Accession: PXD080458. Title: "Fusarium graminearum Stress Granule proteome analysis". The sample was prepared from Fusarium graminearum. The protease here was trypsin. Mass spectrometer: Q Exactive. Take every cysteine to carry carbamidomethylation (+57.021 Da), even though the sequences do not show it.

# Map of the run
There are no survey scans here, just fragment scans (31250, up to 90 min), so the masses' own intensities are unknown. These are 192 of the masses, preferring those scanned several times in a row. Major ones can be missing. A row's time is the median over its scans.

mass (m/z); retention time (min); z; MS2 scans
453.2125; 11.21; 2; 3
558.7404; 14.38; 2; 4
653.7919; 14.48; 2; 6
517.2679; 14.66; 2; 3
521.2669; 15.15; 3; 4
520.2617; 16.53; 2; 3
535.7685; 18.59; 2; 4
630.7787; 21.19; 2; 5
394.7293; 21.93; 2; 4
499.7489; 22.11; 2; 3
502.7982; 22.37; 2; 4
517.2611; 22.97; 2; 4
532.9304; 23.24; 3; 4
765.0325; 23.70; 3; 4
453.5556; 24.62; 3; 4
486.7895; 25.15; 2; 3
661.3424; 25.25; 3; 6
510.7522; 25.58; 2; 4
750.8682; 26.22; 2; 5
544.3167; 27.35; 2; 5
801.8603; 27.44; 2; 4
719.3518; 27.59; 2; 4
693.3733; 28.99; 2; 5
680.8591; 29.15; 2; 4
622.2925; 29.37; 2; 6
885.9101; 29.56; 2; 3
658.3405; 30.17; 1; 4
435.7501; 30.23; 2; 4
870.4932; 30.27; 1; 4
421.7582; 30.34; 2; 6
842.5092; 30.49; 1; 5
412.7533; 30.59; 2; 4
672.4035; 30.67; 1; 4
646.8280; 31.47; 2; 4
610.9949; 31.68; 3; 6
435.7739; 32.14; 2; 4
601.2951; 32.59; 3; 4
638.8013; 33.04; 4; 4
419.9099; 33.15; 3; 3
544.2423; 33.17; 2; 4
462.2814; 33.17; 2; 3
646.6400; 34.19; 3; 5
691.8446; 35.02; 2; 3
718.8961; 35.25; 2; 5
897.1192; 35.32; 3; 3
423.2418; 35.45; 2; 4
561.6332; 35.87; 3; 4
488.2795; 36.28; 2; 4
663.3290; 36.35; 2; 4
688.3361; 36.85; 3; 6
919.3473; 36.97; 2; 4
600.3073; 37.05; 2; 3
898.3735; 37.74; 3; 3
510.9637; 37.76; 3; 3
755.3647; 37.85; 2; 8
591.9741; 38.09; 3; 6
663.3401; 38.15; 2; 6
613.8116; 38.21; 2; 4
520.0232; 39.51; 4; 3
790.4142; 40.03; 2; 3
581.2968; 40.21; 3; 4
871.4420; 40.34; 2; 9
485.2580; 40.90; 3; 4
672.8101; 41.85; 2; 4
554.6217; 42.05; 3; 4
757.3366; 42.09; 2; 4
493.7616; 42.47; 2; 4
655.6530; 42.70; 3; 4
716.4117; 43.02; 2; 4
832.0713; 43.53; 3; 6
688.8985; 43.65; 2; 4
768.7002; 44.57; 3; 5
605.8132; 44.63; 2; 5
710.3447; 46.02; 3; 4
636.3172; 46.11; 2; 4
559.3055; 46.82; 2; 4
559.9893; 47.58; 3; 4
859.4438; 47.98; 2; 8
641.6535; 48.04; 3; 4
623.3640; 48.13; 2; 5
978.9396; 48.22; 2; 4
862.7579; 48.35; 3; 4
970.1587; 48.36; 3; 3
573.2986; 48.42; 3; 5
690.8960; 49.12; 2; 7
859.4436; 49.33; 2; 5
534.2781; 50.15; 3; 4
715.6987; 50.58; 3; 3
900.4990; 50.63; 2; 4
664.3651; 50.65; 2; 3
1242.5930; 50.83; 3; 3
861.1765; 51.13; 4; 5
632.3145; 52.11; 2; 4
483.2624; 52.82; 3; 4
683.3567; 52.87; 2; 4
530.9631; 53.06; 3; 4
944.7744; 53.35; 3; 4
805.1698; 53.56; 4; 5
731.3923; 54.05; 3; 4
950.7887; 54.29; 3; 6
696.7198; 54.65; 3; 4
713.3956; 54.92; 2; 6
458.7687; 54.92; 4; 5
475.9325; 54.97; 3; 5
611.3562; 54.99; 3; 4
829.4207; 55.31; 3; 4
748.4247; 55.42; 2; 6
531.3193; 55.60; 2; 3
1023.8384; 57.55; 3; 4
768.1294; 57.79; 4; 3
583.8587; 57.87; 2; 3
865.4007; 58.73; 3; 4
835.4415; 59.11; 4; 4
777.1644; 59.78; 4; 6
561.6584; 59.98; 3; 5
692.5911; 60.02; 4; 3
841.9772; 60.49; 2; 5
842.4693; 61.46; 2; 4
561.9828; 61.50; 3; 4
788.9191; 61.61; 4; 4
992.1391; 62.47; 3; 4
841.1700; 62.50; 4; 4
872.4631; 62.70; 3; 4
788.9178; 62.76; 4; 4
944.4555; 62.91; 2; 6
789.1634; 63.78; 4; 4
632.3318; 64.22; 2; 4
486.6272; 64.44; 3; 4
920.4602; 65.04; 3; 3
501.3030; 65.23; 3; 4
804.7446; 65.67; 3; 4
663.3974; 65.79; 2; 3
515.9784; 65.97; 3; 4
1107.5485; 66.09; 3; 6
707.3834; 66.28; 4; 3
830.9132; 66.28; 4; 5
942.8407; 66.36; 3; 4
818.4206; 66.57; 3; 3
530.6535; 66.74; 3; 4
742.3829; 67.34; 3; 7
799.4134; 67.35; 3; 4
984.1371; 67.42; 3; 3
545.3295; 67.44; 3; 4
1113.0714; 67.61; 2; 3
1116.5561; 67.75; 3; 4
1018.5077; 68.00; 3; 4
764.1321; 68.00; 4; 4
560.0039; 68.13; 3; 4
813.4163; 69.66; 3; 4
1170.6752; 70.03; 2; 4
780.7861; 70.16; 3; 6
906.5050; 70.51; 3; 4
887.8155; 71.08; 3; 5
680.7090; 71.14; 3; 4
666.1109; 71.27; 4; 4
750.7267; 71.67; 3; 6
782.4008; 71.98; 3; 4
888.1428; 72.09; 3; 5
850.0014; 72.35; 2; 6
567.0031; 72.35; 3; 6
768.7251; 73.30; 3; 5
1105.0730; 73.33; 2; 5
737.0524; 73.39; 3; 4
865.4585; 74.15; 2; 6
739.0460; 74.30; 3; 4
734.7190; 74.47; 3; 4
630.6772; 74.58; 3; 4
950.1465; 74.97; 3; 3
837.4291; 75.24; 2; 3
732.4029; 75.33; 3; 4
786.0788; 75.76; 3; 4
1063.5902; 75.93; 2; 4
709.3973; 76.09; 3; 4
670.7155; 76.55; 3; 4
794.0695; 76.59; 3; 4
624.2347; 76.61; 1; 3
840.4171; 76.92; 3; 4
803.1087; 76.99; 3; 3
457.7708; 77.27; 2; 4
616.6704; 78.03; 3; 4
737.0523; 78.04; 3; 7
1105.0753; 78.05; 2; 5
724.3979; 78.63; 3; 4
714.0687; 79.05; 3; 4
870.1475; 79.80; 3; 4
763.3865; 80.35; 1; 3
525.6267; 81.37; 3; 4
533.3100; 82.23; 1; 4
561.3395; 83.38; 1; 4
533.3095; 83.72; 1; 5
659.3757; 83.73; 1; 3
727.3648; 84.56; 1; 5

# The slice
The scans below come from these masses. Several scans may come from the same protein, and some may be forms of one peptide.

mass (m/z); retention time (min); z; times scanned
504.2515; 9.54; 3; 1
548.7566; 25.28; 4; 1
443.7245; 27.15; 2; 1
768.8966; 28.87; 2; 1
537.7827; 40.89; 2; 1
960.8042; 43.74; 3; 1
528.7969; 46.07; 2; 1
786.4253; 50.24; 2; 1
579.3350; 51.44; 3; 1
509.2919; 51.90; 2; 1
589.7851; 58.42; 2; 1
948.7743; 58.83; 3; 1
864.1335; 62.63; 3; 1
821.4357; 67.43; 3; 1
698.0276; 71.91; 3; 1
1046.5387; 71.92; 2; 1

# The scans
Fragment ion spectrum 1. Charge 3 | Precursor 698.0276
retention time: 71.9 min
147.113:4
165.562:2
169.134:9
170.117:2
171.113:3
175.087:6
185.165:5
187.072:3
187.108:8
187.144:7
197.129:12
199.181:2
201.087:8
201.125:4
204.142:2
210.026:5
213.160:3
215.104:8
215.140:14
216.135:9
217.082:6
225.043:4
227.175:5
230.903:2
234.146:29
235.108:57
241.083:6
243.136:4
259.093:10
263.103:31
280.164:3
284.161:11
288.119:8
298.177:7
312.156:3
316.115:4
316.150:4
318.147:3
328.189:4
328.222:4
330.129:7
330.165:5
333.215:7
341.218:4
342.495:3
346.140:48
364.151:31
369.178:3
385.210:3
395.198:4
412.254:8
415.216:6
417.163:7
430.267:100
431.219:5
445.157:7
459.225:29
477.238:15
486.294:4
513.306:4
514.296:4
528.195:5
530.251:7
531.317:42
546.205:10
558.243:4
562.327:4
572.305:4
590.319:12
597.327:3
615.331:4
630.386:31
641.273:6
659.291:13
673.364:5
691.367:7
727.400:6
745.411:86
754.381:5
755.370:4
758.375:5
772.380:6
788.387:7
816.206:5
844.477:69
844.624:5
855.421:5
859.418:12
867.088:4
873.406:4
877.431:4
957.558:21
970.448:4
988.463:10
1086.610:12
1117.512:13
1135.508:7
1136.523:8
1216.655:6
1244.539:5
Ranked matches: {"DFTLLTDAEEIVDVTPVSK": "99%"}
From: Coronin (FG07311.1, I1S8E0, Gibberella zeae)
Ions assigned: 147.113 is y1 | 234.146 is y2 | 333.215 is y3 | 430.267 is y4 | 531.317 is y5 | 630.386 is y6 | 745.411 is y7 | 844.477 is y8 | 957.558 is y9 | 1086.610 is y10 | 263.103 is b2 | 364.151 is b3 | 477.238 is b4 | 590.319 is b5 | 691.367 is b6 | 877.431 is b8 | 1135.508 is b10 | 216.135 is y2-H2O | 412.254 is y4-H2O | 513.306 is y5-H2O | 514.296 is y5-NH3 | 727.400 is y7-H2O | 346.140 is b3-H2O | 459.225 is b4-H2O | 572.305 is b5-H2O | 673.364 is b6-H2O | 788.387 is b7-H2O | 859.418 is b8-H2O | 988.463 is b9-H2O | 1117.512 is b10-H2O | 235.108 is a2 | 562.327 is a5 | 169.134 is int(PV-CO) | 185.165 is int(IV-CO) | 187.072 is int(DA) | 187.108 is int(VS) | 187.144 is int(TL-CO) | 197.129 is int(PV) | 199.181 is int(LL-CO) | 201.087 is int(AE) | 201.125 is int(VT) | 213.160 is int(IV) | 215.104 is int(VD) | 215.140 is int(TL) | 217.082 is int(TD) | 227.175 is int(LL) | 241.083 is int(EE-H2O) | 243.136 is int(EI) | 259.093 is int(EE) | 280.164 is int(VTP-H2O) | 284.161 is int(PVS) | 288.119 is int(TDA) | 298.177 is int(VTP) | 312.156 is int(LTD-H2O) | 316.115 is int(DAE) | 316.150 is int(DVT) | 328.189 is int(IVD) | 328.222 is int(TLL) | 330.129 is int(AEE) | 330.165 is int(LTD) | 385.210 is int(TPVS) | 415.216 is int(VDVT) | 417.163 is int(TDAE) | 445.157 is int(DAEE)

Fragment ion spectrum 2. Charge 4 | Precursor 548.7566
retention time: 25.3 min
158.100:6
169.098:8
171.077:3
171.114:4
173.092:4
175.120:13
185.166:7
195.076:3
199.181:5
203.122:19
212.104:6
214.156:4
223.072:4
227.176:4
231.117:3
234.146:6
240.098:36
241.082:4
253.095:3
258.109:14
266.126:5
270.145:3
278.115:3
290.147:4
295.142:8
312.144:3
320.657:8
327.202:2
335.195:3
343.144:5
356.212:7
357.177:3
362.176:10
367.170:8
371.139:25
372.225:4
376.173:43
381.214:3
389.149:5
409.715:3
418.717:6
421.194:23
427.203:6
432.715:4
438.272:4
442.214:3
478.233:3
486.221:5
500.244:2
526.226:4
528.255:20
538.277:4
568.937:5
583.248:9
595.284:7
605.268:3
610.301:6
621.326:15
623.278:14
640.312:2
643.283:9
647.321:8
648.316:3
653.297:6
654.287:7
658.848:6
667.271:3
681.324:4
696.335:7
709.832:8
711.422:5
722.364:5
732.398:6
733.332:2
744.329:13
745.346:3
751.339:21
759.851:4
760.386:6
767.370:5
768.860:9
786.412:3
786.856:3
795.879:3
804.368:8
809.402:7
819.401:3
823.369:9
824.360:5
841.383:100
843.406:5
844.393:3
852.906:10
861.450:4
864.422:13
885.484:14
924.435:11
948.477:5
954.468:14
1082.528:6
Ranked matches: {"EQMVPATSEHQIPTDTHDR": "99%"}
From: Importin N-terminal domain-containing protein (MDCFG202_LOCUS92599, A0A9N8NFA4, Gibberella zeae)
Ions assigned: 175.120 is y1 | 290.147 is y2 | 427.203 is y3 | 528.255 is y4 | 643.283 is y5 | 744.329 is y6 | 841.383 is y7 | 421.194 is y7^2 | 954.468 is y8 | 1082.528 is y9 | 610.301 is y10^2 | 768.860 is y13^2 | 804.368 is y14^2 | 852.906 is y15^2 | 568.937 is y15^3 | 258.109 is b2 | 389.149 is b3 | 844.393 is b8 | 823.369 is y7-H2O | 824.360 is y7-NH3 | 709.832 is y12-NH3^2 | 759.851 is y13-H2O^2 | 240.098 is b2-H2O | 241.082 is b2-NH3 | 371.139 is b3-H2O | 169.098 is int(PA) | 173.092 is int(AT) | 203.122 is int(MV-CO) | 231.117 is int(MV) | 253.095 is int(HD) | 266.126 is int(HQ) | 270.145 is int(PAT) | 357.177 is int(PATS) | 486.221 is int(PATSE) | 623.278 is int(PATSEH) | 667.271 is int(PTDTHD)
Probable second peptide in the scan: REDVFITSK (2+, m/z 547.79): 234.146 is y2 | 335.195 is y3 | 647.321 is b5 | 861.450 is b7 | 948.477 is b8

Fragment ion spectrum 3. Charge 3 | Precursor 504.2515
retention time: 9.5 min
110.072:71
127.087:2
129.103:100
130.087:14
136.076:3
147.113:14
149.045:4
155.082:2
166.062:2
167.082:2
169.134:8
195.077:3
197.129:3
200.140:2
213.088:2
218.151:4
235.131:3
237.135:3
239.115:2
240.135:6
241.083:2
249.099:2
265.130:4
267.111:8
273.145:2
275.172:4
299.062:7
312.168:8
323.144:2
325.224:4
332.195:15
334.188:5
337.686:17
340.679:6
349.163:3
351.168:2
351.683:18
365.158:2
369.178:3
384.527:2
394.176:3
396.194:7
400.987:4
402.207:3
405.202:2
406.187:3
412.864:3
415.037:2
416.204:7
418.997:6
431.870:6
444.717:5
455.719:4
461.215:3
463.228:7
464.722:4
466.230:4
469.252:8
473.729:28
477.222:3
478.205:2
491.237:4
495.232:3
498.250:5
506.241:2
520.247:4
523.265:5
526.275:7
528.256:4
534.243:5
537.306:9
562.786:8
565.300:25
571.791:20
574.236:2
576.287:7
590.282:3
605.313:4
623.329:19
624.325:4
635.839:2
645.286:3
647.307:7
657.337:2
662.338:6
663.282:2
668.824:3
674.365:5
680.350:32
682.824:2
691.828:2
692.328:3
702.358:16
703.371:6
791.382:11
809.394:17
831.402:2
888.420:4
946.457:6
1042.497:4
Ranked matches: {"[-17.0265]-QEKPVHEGPGHGGAK": "99%"}
From: Coronin (FG07311.1, I1S8E0, Gibberella zeae)
Ions assigned: 147.113 is y1 | 218.151 is y2 | 275.172 is y3 | 332.195 is y4 | 469.252 is y5 | 235.131 is y5^2 | 526.275 is y6 | 623.329 is y7 | 312.168 is y7^2 | 680.350 is y8 | 340.679 is y8^2 | 809.394 is y9 | 405.202 is y9^2 | 946.457 is y10 | 473.729 is y10^2 | 523.265 is y11^2 | 571.791 is y12^2 | 635.839 is y13^2 | 241.083 is b2 | 369.178 is b3 | 466.230 is b4 | 565.300 is b5 | 702.358 is b6 | 351.683 is b6^2 | 831.402 is b7 | 416.204 is b7^2 | 888.420 is b8 | 444.717 is b8^2 | 1042.497 is b10 | 590.282 is b11^2 | 647.307 is b13^2 | 682.824 is b14^2 | 129.103 is y1-H2O | 130.087 is y1-NH3 | 200.140 is y2-H2O | 791.382 is y9-H2O | 396.194 is y9-H2O^2 | 464.722 is y10-H2O^2 | 562.786 is y12-H2O^2 | 351.168 is b3-H2O | 213.088 is a2 | 537.306 is a5 | 674.365 is a6 | 498.250 is precursor-H2O^3 | 127.087 is int(GP-CO) | 155.082 is int(GP) | 169.134 is int(PV-CO) | 197.129 is int(PV) | 237.135 is int(VH) | 239.115 is int(HE-CO) | 249.099 is int(HE-H2O) | 267.111 is int(HE) | 325.224 is int(KPV) | 334.188 is int(PVH) | 349.163 is int(GPGH) | 406.187 is int(PGHGG) | 463.228 is int(PVHE) | 477.222 is int(PGHGGA) | 110.072 is immonium H

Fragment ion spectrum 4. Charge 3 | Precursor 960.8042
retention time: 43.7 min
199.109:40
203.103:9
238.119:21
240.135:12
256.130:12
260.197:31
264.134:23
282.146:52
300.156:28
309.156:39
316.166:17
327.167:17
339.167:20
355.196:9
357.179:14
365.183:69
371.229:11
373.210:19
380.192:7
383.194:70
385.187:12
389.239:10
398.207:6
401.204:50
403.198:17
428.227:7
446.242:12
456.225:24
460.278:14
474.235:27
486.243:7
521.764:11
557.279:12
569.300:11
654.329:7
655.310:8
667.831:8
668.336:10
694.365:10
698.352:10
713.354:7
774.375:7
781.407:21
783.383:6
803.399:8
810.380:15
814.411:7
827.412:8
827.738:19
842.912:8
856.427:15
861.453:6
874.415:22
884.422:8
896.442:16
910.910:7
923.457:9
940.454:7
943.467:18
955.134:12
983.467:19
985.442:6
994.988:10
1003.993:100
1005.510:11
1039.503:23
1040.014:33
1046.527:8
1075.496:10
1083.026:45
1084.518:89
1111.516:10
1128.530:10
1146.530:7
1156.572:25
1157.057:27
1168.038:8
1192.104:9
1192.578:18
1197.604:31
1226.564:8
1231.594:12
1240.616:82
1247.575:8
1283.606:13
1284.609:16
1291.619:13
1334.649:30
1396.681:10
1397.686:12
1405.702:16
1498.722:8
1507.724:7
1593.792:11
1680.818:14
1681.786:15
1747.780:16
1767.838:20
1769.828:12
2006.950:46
Ranked matches: {"TPTTPAFSAPAASSSTAHITSDSSFAEIK": "99%"}
From: Coronin (FG07311.1, I1S8E0, Gibberella zeae)
Ions assigned: 260.197 is y2 | 389.239 is y3 | 460.278 is y4 | 694.365 is y6 | 781.407 is y7 | 896.442 is y8 | 983.467 is y9 | 1084.518 is y10 | 1197.604 is y11 | 1334.649 is y12 | 667.831 is y12^2 | 1405.702 is y13 | 1593.792 is y15 | 1680.818 is y16 | 1767.838 is y17 | 884.422 is y17^2 | 2006.950 is y20 | 1003.993 is y20^2 | 1039.503 is y21^2 | 1083.026 is y22^2 | 1156.572 is y23^2 | 1240.616 is y25^2 | 199.109 is b2 | 300.156 is b3 | 401.204 is b4 | 569.300 is b6 | 803.399 is b8 | 874.415 is b9 | 371.229 is y3-H2O | 994.988 is y20-H2O^2 | 1231.594 is y25-H2O^2 | 282.146 is b3-H2O | 383.194 is b4-H2O | 698.352 is b7-H2O | 856.427 is b9-H2O | 940.454 is b20-H2O^2 | 1128.530 is b24-H2O^2 | 373.210 is a4 | 955.134 is precursor-NH3^3 | 203.103 is int(TT) | 238.119 is int(SAP-H2O) | 240.135 is int(APA) | 256.130 is int(SAP) | 316.166 is int(PAF) | 327.167 is int(SAPA) | 403.198 is int(PAFS) | 474.235 is int(PAFSA) | 668.336 is y12^2 M+1

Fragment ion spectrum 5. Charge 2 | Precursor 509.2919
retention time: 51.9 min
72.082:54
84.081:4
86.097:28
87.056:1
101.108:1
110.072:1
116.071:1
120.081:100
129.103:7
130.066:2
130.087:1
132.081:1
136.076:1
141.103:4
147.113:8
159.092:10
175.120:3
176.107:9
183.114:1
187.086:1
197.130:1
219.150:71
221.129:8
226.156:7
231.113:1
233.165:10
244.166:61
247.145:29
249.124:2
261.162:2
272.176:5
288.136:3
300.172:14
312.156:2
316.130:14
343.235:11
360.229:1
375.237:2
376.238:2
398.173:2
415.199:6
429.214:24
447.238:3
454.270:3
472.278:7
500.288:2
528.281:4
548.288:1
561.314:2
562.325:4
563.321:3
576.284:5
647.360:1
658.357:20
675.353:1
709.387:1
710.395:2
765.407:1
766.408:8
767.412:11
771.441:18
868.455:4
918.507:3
Ranked matches: {"VFIWEVPK": "99%"}
From: Coronin (FG07311.1, I1S8E0, Gibberella zeae)
Ions assigned: 147.113 is y1 | 244.166 is y2 | 343.235 is y3 | 472.278 is y4 | 658.357 is y5 | 771.441 is y6 | 918.507 is y7 | 247.145 is b2 | 360.229 is b3 | 675.353 is b5 | 129.103 is y1-H2O | 130.087 is y1-NH3 | 226.156 is y2-H2O | 454.270 is y4-H2O | 219.150 is a2 | 647.360 is a5 | 500.288 is precursor-H2O^2 | 197.130 is int(VP) | 233.165 is int(FI-CO) | 261.162 is int(FI) | 272.176 is int(IW-CO) | 288.136 is int(WE-CO) | 300.172 is int(IW) | 316.130 is int(WE) | 415.199 is int(WEV) | 429.214 is int(IWE) | 447.238 is int(FIW) | 528.281 is int(IWEV) | 576.284 is int(FIWE) | 72.082 is immonium V | 84.081 is immonium K-NH3 | 86.097 is immonium L/I | 101.108 is immonium K | 120.081 is immonium F | 159.092 is immonium W

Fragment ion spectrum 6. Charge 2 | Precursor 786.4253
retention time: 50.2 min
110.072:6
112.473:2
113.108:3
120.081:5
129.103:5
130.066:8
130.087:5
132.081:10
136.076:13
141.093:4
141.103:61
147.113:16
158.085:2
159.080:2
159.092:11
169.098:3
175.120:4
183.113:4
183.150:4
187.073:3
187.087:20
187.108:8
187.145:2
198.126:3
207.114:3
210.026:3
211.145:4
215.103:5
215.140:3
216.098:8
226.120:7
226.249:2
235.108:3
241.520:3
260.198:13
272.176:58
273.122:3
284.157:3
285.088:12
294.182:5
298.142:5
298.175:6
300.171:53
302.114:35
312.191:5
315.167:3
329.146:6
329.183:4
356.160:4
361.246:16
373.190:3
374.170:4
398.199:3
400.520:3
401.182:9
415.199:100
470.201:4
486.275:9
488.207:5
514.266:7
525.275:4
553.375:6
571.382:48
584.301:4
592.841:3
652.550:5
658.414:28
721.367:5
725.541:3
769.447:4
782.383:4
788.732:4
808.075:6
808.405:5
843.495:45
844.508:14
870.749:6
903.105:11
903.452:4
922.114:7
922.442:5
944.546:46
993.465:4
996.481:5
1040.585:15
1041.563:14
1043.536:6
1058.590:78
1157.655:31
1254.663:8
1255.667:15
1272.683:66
Ranked matches: {"LWDVNTGQSPLTLK": "99%"}
From: Coronin (FG07311.1, I1S8E0, Gibberella zeae)
Ions assigned: 147.113 is y1 | 260.198 is y2 | 361.246 is y3 | 571.382 is y5 | 658.414 is y6 | 843.495 is y8 | 944.546 is y9 | 1058.590 is y10 | 1157.655 is y11 | 1272.683 is y12 | 300.171 is b2 | 415.199 is b3 | 514.266 is b4 | 129.103 is y1-H2O | 130.087 is y1-NH3 | 553.375 is y5-H2O | 769.447 is y7-NH3 | 1040.585 is y10-H2O | 1041.563 is y10-NH3 | 1254.663 is y12-H2O | 1255.667 is y12-NH3 | 721.367 is y13-NH3^2 | 272.176 is a2 | 486.275 is a4 | 183.150 is int(PL-CO) | 187.108 is int(DV-CO) | 187.145 is int(LT-CO) | 211.145 is int(PL) | 215.103 is int(DV) | 215.140 is int(LT) | 216.098 is int(NT) | 273.122 is int(NTG) | 294.182 is int(PLT-H2O) | 298.175 is int(SPL) | 302.114 is int(WD) | 312.191 is int(PLT) | 315.167 is int(VNT) | 329.146 is int(DVN) | 374.170 is int(TGQS) | 401.182 is int(WDV) | 159.092 is immonium W

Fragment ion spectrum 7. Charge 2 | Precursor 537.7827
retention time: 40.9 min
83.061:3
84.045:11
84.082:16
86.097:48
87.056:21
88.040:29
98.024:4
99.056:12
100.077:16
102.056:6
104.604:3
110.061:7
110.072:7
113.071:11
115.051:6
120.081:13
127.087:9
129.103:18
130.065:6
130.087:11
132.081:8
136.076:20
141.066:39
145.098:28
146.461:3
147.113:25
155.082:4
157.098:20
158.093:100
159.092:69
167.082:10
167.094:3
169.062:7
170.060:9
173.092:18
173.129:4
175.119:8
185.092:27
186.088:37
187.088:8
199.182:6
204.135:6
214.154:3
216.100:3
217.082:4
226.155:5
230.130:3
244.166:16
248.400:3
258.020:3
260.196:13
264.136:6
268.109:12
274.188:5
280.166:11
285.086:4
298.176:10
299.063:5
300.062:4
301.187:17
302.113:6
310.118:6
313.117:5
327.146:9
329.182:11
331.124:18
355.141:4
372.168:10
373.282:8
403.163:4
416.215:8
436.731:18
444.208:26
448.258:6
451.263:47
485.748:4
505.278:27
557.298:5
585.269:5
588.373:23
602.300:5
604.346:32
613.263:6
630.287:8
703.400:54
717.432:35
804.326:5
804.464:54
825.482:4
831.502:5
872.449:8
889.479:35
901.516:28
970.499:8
Ranked matches: {"NAWDTNLIK": "99%"}
From: Coronin (FG07311.1, I1S8E0, Gibberella zeae)
Ions assigned: 147.113 is y1 | 260.196 is y2 | 373.282 is y3 | 244.166 is y4^2 | 588.373 is y5 | 703.400 is y6 | 889.479 is y7 | 186.088 is b2 | 372.168 is b3 | 129.103 is y1-H2O | 130.087 is y1-NH3 | 872.449 is y7-NH3 | 436.731 is y7-NH3^2 | 169.062 is b2-NH3 | 355.141 is b3-NH3 | 87.056 is a1 | 158.093 is a2 | 313.117 is int(DTN-H2O) | 329.182 is int(TNL) | 331.124 is int(DTN) | 403.163 is int(WDT) | 444.208 is int(DTNL) | 84.082 is immonium K-NH3 | 86.097 is immonium L/I | 88.040 is immonium D | 159.092 is immonium W
Probable second peptide in the scan: ATPSLVGFGPK (2+, m/z 537.30): 173.092 is b2 | 301.187 is y3 | 448.258 is y4 | 505.278 is y5 | 604.346 is y6 | 717.432 is y7 | 804.464 is y8 | 901.516 is y9

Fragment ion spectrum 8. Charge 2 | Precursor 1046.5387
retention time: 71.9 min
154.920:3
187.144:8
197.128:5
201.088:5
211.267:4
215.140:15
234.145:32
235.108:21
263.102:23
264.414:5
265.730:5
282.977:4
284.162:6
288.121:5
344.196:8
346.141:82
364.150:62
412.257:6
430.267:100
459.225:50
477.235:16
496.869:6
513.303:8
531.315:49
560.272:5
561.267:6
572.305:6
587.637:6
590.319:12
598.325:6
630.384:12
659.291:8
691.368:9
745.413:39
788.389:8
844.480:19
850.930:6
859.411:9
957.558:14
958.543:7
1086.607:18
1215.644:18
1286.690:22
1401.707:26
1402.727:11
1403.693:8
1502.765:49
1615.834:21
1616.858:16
The same neutral mass as scan 1, at another charge and at about the same time. The peaks in common include scan 1's y2, y4, y5, y6, y7, y8, y9 and y10.
Ranked matches: {"DFTLLTDAEEIVDVTPVSK": "99%"}
From: Coronin (FG07311.1, I1S8E0, Gibberella zeae)
Ions assigned: 234.145 is y2 | 430.267 is y4 | 531.315 is y5 | 630.384 is y6 | 745.413 is y7 | 844.480 is y8 | 957.558 is y9 | 1086.607 is y10 | 1215.644 is y11 | 1286.690 is y12 | 1401.707 is y13 | 1502.765 is y14 | 1615.834 is y15 | 263.102 is b2 | 364.150 is b3 | 477.235 is b4 | 590.319 is b5 | 691.368 is b6 | 412.257 is y4-H2O | 513.303 is y5-H2O | 346.141 is b3-H2O | 459.225 is b4-H2O | 572.305 is b5-H2O | 788.389 is b7-H2O | 235.108 is a2 | 187.144 is int(TL-CO) | 197.128 is int(PV) | 201.088 is int(AE) | 215.140 is int(TL) | 284.162 is int(PVS) | 288.121 is int(TDA)

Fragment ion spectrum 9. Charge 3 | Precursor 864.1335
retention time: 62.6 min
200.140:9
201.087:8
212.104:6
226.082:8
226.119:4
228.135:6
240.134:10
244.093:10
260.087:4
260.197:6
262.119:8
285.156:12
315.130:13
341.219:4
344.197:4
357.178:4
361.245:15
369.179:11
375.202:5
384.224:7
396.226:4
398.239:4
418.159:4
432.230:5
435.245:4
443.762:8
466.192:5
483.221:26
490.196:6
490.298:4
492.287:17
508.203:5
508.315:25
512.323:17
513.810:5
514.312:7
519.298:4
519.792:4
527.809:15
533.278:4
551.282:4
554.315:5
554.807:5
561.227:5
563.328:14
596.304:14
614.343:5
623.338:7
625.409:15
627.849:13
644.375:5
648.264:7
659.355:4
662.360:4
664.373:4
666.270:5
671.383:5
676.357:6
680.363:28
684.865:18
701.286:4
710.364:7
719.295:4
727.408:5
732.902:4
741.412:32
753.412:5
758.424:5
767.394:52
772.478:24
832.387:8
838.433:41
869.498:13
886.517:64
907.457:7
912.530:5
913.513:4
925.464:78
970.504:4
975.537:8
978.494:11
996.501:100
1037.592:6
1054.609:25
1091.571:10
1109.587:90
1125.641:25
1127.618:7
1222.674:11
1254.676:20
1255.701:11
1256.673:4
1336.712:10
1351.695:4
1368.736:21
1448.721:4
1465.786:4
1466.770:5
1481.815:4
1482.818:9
Ranked matches: {"KVGQVLFNPAAENILASASGDFTIK": "99%"}
From: Coronin (FG07311.1, I1S8E0, Gibberella zeae)
Ions assigned: 260.197 is y2 | 361.245 is y3 | 508.315 is y4 | 623.338 is y5 | 680.363 is y6 | 767.394 is y7 | 838.433 is y8 | 925.464 is y9 | 996.501 is y10 | 1109.587 is y11 | 1222.674 is y12 | 1336.712 is y13 | 512.323 is b5 | 625.409 is b6 | 772.478 is b7 | 886.517 is b8 | 443.762 is b8^2 | 492.287 is b9^2 | 1054.609 is b10 | 527.809 is b10^2 | 1125.641 is b11 | 563.328 is b11^2 | 1254.676 is b12 | 627.849 is b12^2 | 1368.736 is b13 | 684.865 is b13^2 | 1481.815 is b14 | 741.412 is b14^2 | 490.298 is y4-H2O | 662.360 is y6-H2O | 375.202 is y7-H2O^2 | 907.457 is y9-H2O | 978.494 is y10-H2O | 1091.571 is y11-H2O | 1448.721 is y14-NH3 | 396.226 is b4-NH3 | 869.498 is b8-NH3 | 435.245 is b8-NH3^2 | 1037.592 is b10-NH3 | 519.298 is b10-NH3^2 | 554.315 is b11-H2O^2 | 554.807 is b11-NH3^2 | 1351.695 is b13-NH3 | 676.357 is b13-NH3^2 | 732.902 is b14-NH3^2 | 975.537 is b20-H2O^2 | 200.140 is int(QV-CO) | 201.087 is int(AE) | 212.104 is int(NP) | 226.082 is int(EN-H2O) | 228.135 is int(QV) | 240.134 is int(PAA) | 244.093 is int(EN) | 260.087 is int(SGD) | 262.119 is int(FN) | 285.156 is int(VGQ) | 315.130 is int(AEN) | 341.219 is int(QVL) | 357.178 is int(ENI) | 369.179 is int(PAAE) | 384.224 is int(VGQV) | 398.239 is int(GQVL) | 483.221 is int(PAAEN) | 596.304 is int(PAAENI)

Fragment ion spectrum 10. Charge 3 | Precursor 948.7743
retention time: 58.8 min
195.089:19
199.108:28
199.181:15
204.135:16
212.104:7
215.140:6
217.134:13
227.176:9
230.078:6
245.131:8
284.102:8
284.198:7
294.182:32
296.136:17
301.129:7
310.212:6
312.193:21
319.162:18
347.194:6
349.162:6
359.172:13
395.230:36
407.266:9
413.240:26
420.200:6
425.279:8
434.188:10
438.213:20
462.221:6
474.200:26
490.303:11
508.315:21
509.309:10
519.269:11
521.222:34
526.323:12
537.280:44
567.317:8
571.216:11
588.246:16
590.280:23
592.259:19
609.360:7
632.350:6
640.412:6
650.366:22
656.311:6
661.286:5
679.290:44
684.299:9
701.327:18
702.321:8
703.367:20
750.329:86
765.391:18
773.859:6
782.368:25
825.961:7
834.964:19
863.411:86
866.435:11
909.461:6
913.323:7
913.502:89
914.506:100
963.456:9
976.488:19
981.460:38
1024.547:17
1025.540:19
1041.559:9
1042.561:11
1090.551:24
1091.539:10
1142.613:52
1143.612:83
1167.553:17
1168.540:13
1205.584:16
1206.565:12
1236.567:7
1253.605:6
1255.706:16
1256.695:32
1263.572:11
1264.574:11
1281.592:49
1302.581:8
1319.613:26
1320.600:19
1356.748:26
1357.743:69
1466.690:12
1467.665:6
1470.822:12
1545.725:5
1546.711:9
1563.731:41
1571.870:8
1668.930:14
Ranked matches: {"GHTAAVLDTDWNPFNDNIIASASDDGK": "99%"}
From: Coronin (FG07311.1, I1S8E0, Gibberella zeae)
Ions assigned: 204.135 is y2 | 319.162 is y3 | 434.188 is y4 | 521.222 is y5 | 592.259 is y6 | 679.290 is y7 | 750.329 is y8 | 863.411 is y9 | 976.488 is y10 | 1090.551 is y11 | 1205.584 is y12 | 1319.613 is y13 | 1466.690 is y14 | 1563.731 is y15 | 782.368 is y15^2 | 195.089 is b2 | 296.136 is b3 | 438.213 is b5 | 537.280 is b6 | 650.366 is b7 | 765.391 is b8 | 866.435 is b9 | 981.460 is b10 | 1167.553 is b11 | 1281.592 is b12 | 1263.572 is b24^2 | 661.286 is y7-H2O | 1302.581 is y13-NH3 | 1545.725 is y15-H2O | 1546.711 is y15-NH3 | 773.859 is y15-NH3^2 | 349.162 is b4-H2O | 420.200 is b5-H2O | 519.269 is b6-H2O | 632.350 is b7-H2O | 963.456 is b10-H2O | 1264.574 is b12-NH3 | 212.104 is int(NP) | 217.134 is int(PF-CO) | 230.078 is int(ND) | 245.131 is int(PF) | 284.198 is int(AVL) | 301.129 is int(WN) | 359.172 is int(NPF) | 474.200 is int(PFND) | 588.246 is int(PFNDN) | 701.327 is int(PFNDNI)
Probable second peptide in the scan: LLPTITITQPILGADAEK (2+, m/z 947.55): 227.176 is b2 | 347.194 is y3 | 425.279 is b4 | 462.221 is y4 | 590.280 is y6 | 703.367 is y7 | 913.502 is y9 | 1041.559 is y10 | 1142.613 is y11 | 1356.748 is y13

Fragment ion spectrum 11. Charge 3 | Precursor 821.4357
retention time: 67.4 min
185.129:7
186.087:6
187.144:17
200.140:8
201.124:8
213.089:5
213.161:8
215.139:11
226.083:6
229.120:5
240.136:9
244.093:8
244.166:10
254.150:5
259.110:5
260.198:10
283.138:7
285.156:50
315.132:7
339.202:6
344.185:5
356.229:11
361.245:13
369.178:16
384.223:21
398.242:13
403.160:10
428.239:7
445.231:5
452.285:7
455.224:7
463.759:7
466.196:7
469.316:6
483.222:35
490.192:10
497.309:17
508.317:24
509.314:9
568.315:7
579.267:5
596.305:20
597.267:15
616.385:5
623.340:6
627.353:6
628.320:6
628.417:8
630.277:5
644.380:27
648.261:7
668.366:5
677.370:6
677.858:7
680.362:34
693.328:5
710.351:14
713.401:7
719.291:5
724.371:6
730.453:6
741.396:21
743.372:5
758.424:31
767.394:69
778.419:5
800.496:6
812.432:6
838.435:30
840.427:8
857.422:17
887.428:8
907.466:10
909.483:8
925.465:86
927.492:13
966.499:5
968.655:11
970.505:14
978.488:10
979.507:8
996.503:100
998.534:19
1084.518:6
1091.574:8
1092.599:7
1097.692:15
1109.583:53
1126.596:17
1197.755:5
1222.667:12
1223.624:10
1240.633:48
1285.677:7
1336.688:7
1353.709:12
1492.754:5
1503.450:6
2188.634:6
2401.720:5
Relative to scan 9, the neutral mass is about 128.09 Da lighter. The peaks in common include scan 9's y5, y6, y7, y8, y9, y10, y11 and y12. Shifted by that mass: that scan's b5 to 384.223 (b4 here), b6 to 497.309 (b5 here), b7 to 644.380 (b6 here), b8 to 758.424 (b7 here), b12 to 1126.596 (b11 here).
Ranked matches: {"VGQVLFNPAAENILASASGDFTIK": "99%"}
From: Coronin (FG07311.1, I1S8E0, Gibberella zeae)
Ions assigned: 260.198 is y2 | 361.245 is y3 | 508.317 is y4 | 623.340 is y5 | 680.362 is y6 | 767.394 is y7 | 838.435 is y8 | 925.465 is y9 | 996.503 is y10 | 1109.583 is y11 | 1222.667 is y12 | 285.156 is b3 | 384.223 is b4 | 497.309 is b5 | 644.380 is b6 | 758.424 is b7 | 1126.596 is b11 | 1240.633 is b12 | 1353.709 is b13 | 978.488 is y10-H2O | 1091.574 is y11-H2O | 724.371 is y14-H2O^2 | 627.353 is b6-NH3 | 741.396 is b7-NH3 | 909.483 is b9-NH3 | 356.229 is a4 | 469.316 is a5 | 616.385 is a6 | 185.129 is int(LA) | 186.087 is int(GQ) | 187.144 is int(TI-CO) | 213.161 is int(VL) | 215.139 is int(TI) | 226.083 is int(EN-H2O) | 240.136 is int(PAA) | 244.093 is int(EN) | 283.138 is int(NPA) | 315.132 is int(AEN) | 369.178 is int(PAAE) | 398.242 is int(GQVL) | 483.222 is int(PAAEN) | 596.305 is int(PAAENI)

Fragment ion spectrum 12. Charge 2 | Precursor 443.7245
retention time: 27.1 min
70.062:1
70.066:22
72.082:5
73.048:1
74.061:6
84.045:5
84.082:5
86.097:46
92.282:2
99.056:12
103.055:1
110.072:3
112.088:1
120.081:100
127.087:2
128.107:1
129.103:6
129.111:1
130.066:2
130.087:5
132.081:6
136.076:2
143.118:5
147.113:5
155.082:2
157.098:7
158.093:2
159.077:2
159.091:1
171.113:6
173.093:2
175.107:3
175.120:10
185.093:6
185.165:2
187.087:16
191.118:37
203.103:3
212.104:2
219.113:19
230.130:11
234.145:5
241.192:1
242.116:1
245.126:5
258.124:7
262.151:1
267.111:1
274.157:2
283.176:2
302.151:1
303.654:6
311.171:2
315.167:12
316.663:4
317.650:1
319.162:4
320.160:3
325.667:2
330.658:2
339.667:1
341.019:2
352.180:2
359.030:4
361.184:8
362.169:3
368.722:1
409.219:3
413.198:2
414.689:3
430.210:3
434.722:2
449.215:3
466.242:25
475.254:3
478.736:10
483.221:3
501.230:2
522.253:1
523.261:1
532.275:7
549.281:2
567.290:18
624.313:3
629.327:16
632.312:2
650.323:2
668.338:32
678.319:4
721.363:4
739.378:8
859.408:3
Ranked matches: {"FATTGFSR": "99%"}
From: Coronin (FG07311.1, I1S8E0, Gibberella zeae)
Ions assigned: 175.120 is y1 | 262.151 is y2 | 409.219 is y3 | 466.242 is y4 | 567.290 is y5 | 668.338 is y6 | 739.378 is y7 | 219.113 is b2 | 320.160 is b3 | 158.093 is y1-NH3 | 245.126 is y2-NH3 | 449.215 is y4-NH3 | 549.281 is y5-H2O | 650.323 is y6-H2O | 325.667 is y6-H2O^2 | 721.363 is y7-H2O | 361.184 is y7-H2O^2 | 302.151 is b3-H2O | 191.118 is a2 | 434.722 is precursor-H2O^2 | 155.082 is int(AT-H2O) | 159.077 is int(TG) | 173.093 is int(AT) | 175.107 is int(TT-CO) | 185.093 is int(TT-H2O) | 203.103 is int(TT) | 74.061 is immonium T | 112.088 is immonium R-NH3 | 120.081 is immonium F

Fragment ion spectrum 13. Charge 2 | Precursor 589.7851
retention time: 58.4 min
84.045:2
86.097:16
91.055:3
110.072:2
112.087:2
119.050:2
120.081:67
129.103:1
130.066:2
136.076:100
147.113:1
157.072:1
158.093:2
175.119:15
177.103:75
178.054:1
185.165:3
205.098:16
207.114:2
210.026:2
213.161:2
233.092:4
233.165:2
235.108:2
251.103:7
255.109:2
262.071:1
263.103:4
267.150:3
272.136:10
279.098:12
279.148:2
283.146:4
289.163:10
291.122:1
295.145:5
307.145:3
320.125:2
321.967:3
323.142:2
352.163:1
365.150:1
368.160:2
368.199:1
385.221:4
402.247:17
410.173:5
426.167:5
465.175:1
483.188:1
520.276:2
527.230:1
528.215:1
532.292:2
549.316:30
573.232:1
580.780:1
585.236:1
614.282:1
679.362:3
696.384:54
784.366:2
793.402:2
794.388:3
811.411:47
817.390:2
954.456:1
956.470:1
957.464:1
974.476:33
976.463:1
Ranked matches: {"GFYDFFINR": "99%"}
From: Importin N-terminal domain-containing protein (MDCFG202_LOCUS92599, A0A9N8NFA4, Gibberella zeae)
Ions assigned: 175.119 is y1 | 289.163 is y2 | 402.247 is y3 | 549.316 is y4 | 696.384 is y5 | 811.411 is y6 | 974.476 is y7 | 205.098 is b2 | 368.160 is b3 | 483.188 is b4 | 158.093 is y1-NH3 | 272.136 is y2-NH3 | 385.221 is y3-NH3 | 532.292 is y4-NH3 | 679.362 is y5-NH3 | 793.402 is y6-H2O | 794.388 is y6-NH3 | 956.470 is y7-H2O | 465.175 is b4-H2O | 177.103 is a2 | 580.780 is precursor-H2O^2 | 235.108 is int(DF-CO) | 251.103 is int(YD-CO) | 263.103 is int(DF) | 267.150 is int(FF-CO) | 279.098 is int(YD) | 295.145 is int(FF) | 410.173 is int(DFF) | 426.167 is int(FYD) | 573.232 is int(FYDF) | 86.097 is immonium L/I | 112.087 is immonium R-NH3 | 120.081 is immonium F | 136.076 is immonium Y

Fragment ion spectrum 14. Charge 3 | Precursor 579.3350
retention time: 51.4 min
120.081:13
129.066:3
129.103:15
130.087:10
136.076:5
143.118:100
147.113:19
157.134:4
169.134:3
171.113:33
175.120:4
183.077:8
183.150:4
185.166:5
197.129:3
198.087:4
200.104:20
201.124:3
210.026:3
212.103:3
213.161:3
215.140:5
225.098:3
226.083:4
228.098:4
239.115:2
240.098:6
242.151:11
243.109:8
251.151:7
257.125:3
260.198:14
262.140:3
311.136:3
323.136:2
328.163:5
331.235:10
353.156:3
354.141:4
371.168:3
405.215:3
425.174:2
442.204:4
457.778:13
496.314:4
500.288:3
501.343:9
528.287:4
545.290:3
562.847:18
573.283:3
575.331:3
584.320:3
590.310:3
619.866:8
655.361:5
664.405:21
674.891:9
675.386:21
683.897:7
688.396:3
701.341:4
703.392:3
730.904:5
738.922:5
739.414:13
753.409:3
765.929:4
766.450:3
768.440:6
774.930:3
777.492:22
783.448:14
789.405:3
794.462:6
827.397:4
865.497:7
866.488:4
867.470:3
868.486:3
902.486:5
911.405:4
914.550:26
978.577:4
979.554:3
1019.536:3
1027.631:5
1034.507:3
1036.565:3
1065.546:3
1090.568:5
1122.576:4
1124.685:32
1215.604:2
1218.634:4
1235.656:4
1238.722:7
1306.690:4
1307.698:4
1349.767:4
Ranked matches: {"GIAQQNPLHLYGLALK": "99%"}
From: Importin N-terminal domain-containing protein (MDCFG202_LOCUS92599, A0A9N8NFA4, Gibberella zeae)
Ions assigned: 147.113 is y1 | 260.198 is y2 | 331.235 is y3 | 501.343 is y5 | 664.405 is y6 | 777.492 is y7 | 914.550 is y8 | 457.778 is y8^2 | 1027.631 is y9 | 1124.685 is y10 | 562.847 is y10^2 | 1238.722 is y11 | 619.866 is y11^2 | 683.897 is y12^2 | 783.448 is y14^2 | 171.113 is b2 | 242.151 is b3 | 1235.656 is b11 | 703.392 is b13^2 | 129.103 is y1-H2O | 130.087 is y1-NH3 | 1349.767 is y12-NH3 | 675.386 is y12-NH3^2 | 739.414 is y13-NH3^2 | 774.930 is y14-NH3^2 | 528.287 is b10-NH3^2 | 1218.634 is b11-NH3 | 143.118 is a2 | 200.104 is int(AQ) | 212.103 is int(NP) | 243.109 is int(QN) | 251.151 is int(LH) | 257.125 is int(QQ) | 328.163 is int(AQQ) | 371.168 is int(QQN) | 405.215 is int(YGLA) | 442.204 is int(AQQN) | 136.076 is immonium Y

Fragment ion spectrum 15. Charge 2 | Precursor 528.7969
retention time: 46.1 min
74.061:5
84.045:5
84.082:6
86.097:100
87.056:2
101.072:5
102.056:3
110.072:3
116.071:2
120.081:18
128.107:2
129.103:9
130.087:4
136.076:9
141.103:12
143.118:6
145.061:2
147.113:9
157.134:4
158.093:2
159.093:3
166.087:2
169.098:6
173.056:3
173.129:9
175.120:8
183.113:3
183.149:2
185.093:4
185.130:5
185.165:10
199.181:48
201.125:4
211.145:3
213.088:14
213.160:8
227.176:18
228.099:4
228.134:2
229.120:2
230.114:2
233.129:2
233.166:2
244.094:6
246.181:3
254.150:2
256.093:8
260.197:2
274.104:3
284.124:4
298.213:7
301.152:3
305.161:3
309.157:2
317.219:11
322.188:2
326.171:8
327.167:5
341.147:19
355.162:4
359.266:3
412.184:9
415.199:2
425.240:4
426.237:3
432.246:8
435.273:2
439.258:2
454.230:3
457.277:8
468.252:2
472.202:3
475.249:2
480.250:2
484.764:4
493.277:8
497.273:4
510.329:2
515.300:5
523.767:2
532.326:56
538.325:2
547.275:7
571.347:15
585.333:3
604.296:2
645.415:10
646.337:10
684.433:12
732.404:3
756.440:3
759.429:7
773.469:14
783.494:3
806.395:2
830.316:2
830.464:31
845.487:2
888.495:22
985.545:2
Ranked matches: {"APDQIPLFR": "99%"}
From: Coronin (FG07311.1, I1S8E0, Gibberella zeae)
Ions assigned: 175.120 is y1 | 322.188 is y2 | 435.273 is y3 | 532.326 is y4 | 645.415 is y5 | 773.469 is y6 | 888.495 is y7 | 985.545 is y8 | 493.277 is y8^2 | 169.098 is b2 | 284.124 is b3 | 412.184 is b4 | 158.093 is y1-NH3 | 305.161 is y2-NH3 | 515.300 is y4-NH3 | 756.440 is y6-NH3 | 484.764 is y8-NH3^2 | 141.103 is a2 | 341.147 is int(PDQ) | 454.230 is int(PDQI) | 84.045 is immonium Q-NH3 | 86.097 is immonium L/I | 101.072 is immonium Q | 120.081 is immonium F
Probable second peptide in the scan: VILFGAPGVGK (2+, m/z 529.32): 147.113 is y1 | 213.160 is b2 | 457.277 is y5 | 585.333 is y7 | 732.404 is y8 | 845.487 is y9

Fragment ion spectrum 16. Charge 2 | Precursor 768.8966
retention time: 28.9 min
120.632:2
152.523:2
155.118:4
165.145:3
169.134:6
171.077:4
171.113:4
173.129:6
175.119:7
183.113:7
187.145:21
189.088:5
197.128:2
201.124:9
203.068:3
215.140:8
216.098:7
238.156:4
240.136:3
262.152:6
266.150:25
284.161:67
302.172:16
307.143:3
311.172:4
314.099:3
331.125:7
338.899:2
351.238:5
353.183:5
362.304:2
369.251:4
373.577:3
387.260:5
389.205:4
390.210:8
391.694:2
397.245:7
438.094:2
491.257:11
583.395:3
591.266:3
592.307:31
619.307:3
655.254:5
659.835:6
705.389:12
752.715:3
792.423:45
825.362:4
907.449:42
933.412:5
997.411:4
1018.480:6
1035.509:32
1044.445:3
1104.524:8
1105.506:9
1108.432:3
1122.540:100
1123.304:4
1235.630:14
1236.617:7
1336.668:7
Ranked matches: {"LSTISQDSITTQSR": "99%"}
From: Importin N-terminal domain-containing protein (MDCFG202_LOCUS92599, A0A9N8NFA4, Gibberella zeae)
Ions assigned: 175.119 is y1 | 262.152 is y2 | 390.210 is y3 | 491.257 is y4 | 592.307 is y5 | 705.389 is y6 | 792.423 is y7 | 907.449 is y8 | 1035.509 is y9 | 1122.540 is y10 | 1235.630 is y11 | 1336.668 is y12 | 201.124 is b2 | 302.172 is b3 | 1018.480 is y9-NH3 | 1104.524 is y10-H2O | 1105.506 is y10-NH3 | 659.835 is y12-H2O^2 | 183.113 is b2-H2O | 284.161 is b3-H2O | 397.245 is b4-H2O | 173.129 is a2 | 171.077 is int(ST-H2O) | 187.145 is int(TI-CO) | 189.088 is int(ST) | 197.128 is int(TI-H2O) | 203.068 is int(DS) | 215.140 is int(TI) | 216.098 is int(SQ) | 331.125 is int(SQD) | 389.205 is int(STIS)

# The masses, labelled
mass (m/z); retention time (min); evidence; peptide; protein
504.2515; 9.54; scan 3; [-17.0265]-QEKPVHEGPGHGGAK; Coronin (I1S8E0)
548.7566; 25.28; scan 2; EQMVPATSEHQIPTDTHDR; Importin N-terminal domain-containing protein (A0A9N8NFA4)
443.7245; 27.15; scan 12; FATTGFSR; Coronin (I1S8E0)
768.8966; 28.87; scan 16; LSTISQDSITTQSR; Importin N-terminal domain-containing protein (A0A9N8NFA4)
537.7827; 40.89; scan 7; NAWDTNLIK; Coronin (I1S8E0)
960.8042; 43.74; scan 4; TPTTPAFSAPAASSSTAHITSDSSFAEIK; Coronin (I1S8E0)
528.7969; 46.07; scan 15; APDQIPLFR; Coronin (I1S8E0)
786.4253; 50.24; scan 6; LWDVNTGQSPLTLK; Coronin (I1S8E0)
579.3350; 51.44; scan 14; GIAQQNPLHLYGLALK; Importin N-terminal domain-containing protein (A0A9N8NFA4)
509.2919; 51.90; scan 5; VFIWEVPK; Coronin (I1S8E0)
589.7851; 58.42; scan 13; GFYDFFINR; Importin N-terminal domain-containing protein (A0A9N8NFA4)
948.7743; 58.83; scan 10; GHTAAVLDTDWNPFNDNIIASASDDGK; Coronin (I1S8E0)
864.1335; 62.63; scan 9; KVGQVLFNPAAENILASASGDFTIK; Coronin (I1S8E0)
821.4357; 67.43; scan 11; VGQVLFNPAAENILASASGDFTIK; Coronin (I1S8E0)
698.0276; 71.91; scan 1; DFTLLTDAEEIVDVTPVSK; Coronin (I1S8E0)
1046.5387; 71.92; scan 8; DFTLLTDAEEIVDVTPVSK; Coronin (I1S8E0)

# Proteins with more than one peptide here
- Scans 1, 3, 4, 5, 6, 7, 8, 9, 10, 11, 12 and 15: 11 peptides of Coronin (FG07311.1, I1S8E0, Gibberella zeae). These scans cover residues 33-41, 70-132, 139-177, 210-224, 237-244 and 519-547 of its 594 residues.
- Scans 2, 13, 14 and 16: 4 peptides of Importin N-terminal domain-containing protein (MDCFG202_LOCUS92599, A0A9N8NFA4, Gibberella zeae). These scans cover residues 20-33, 173-181 and 190-224 of its 1203 residues.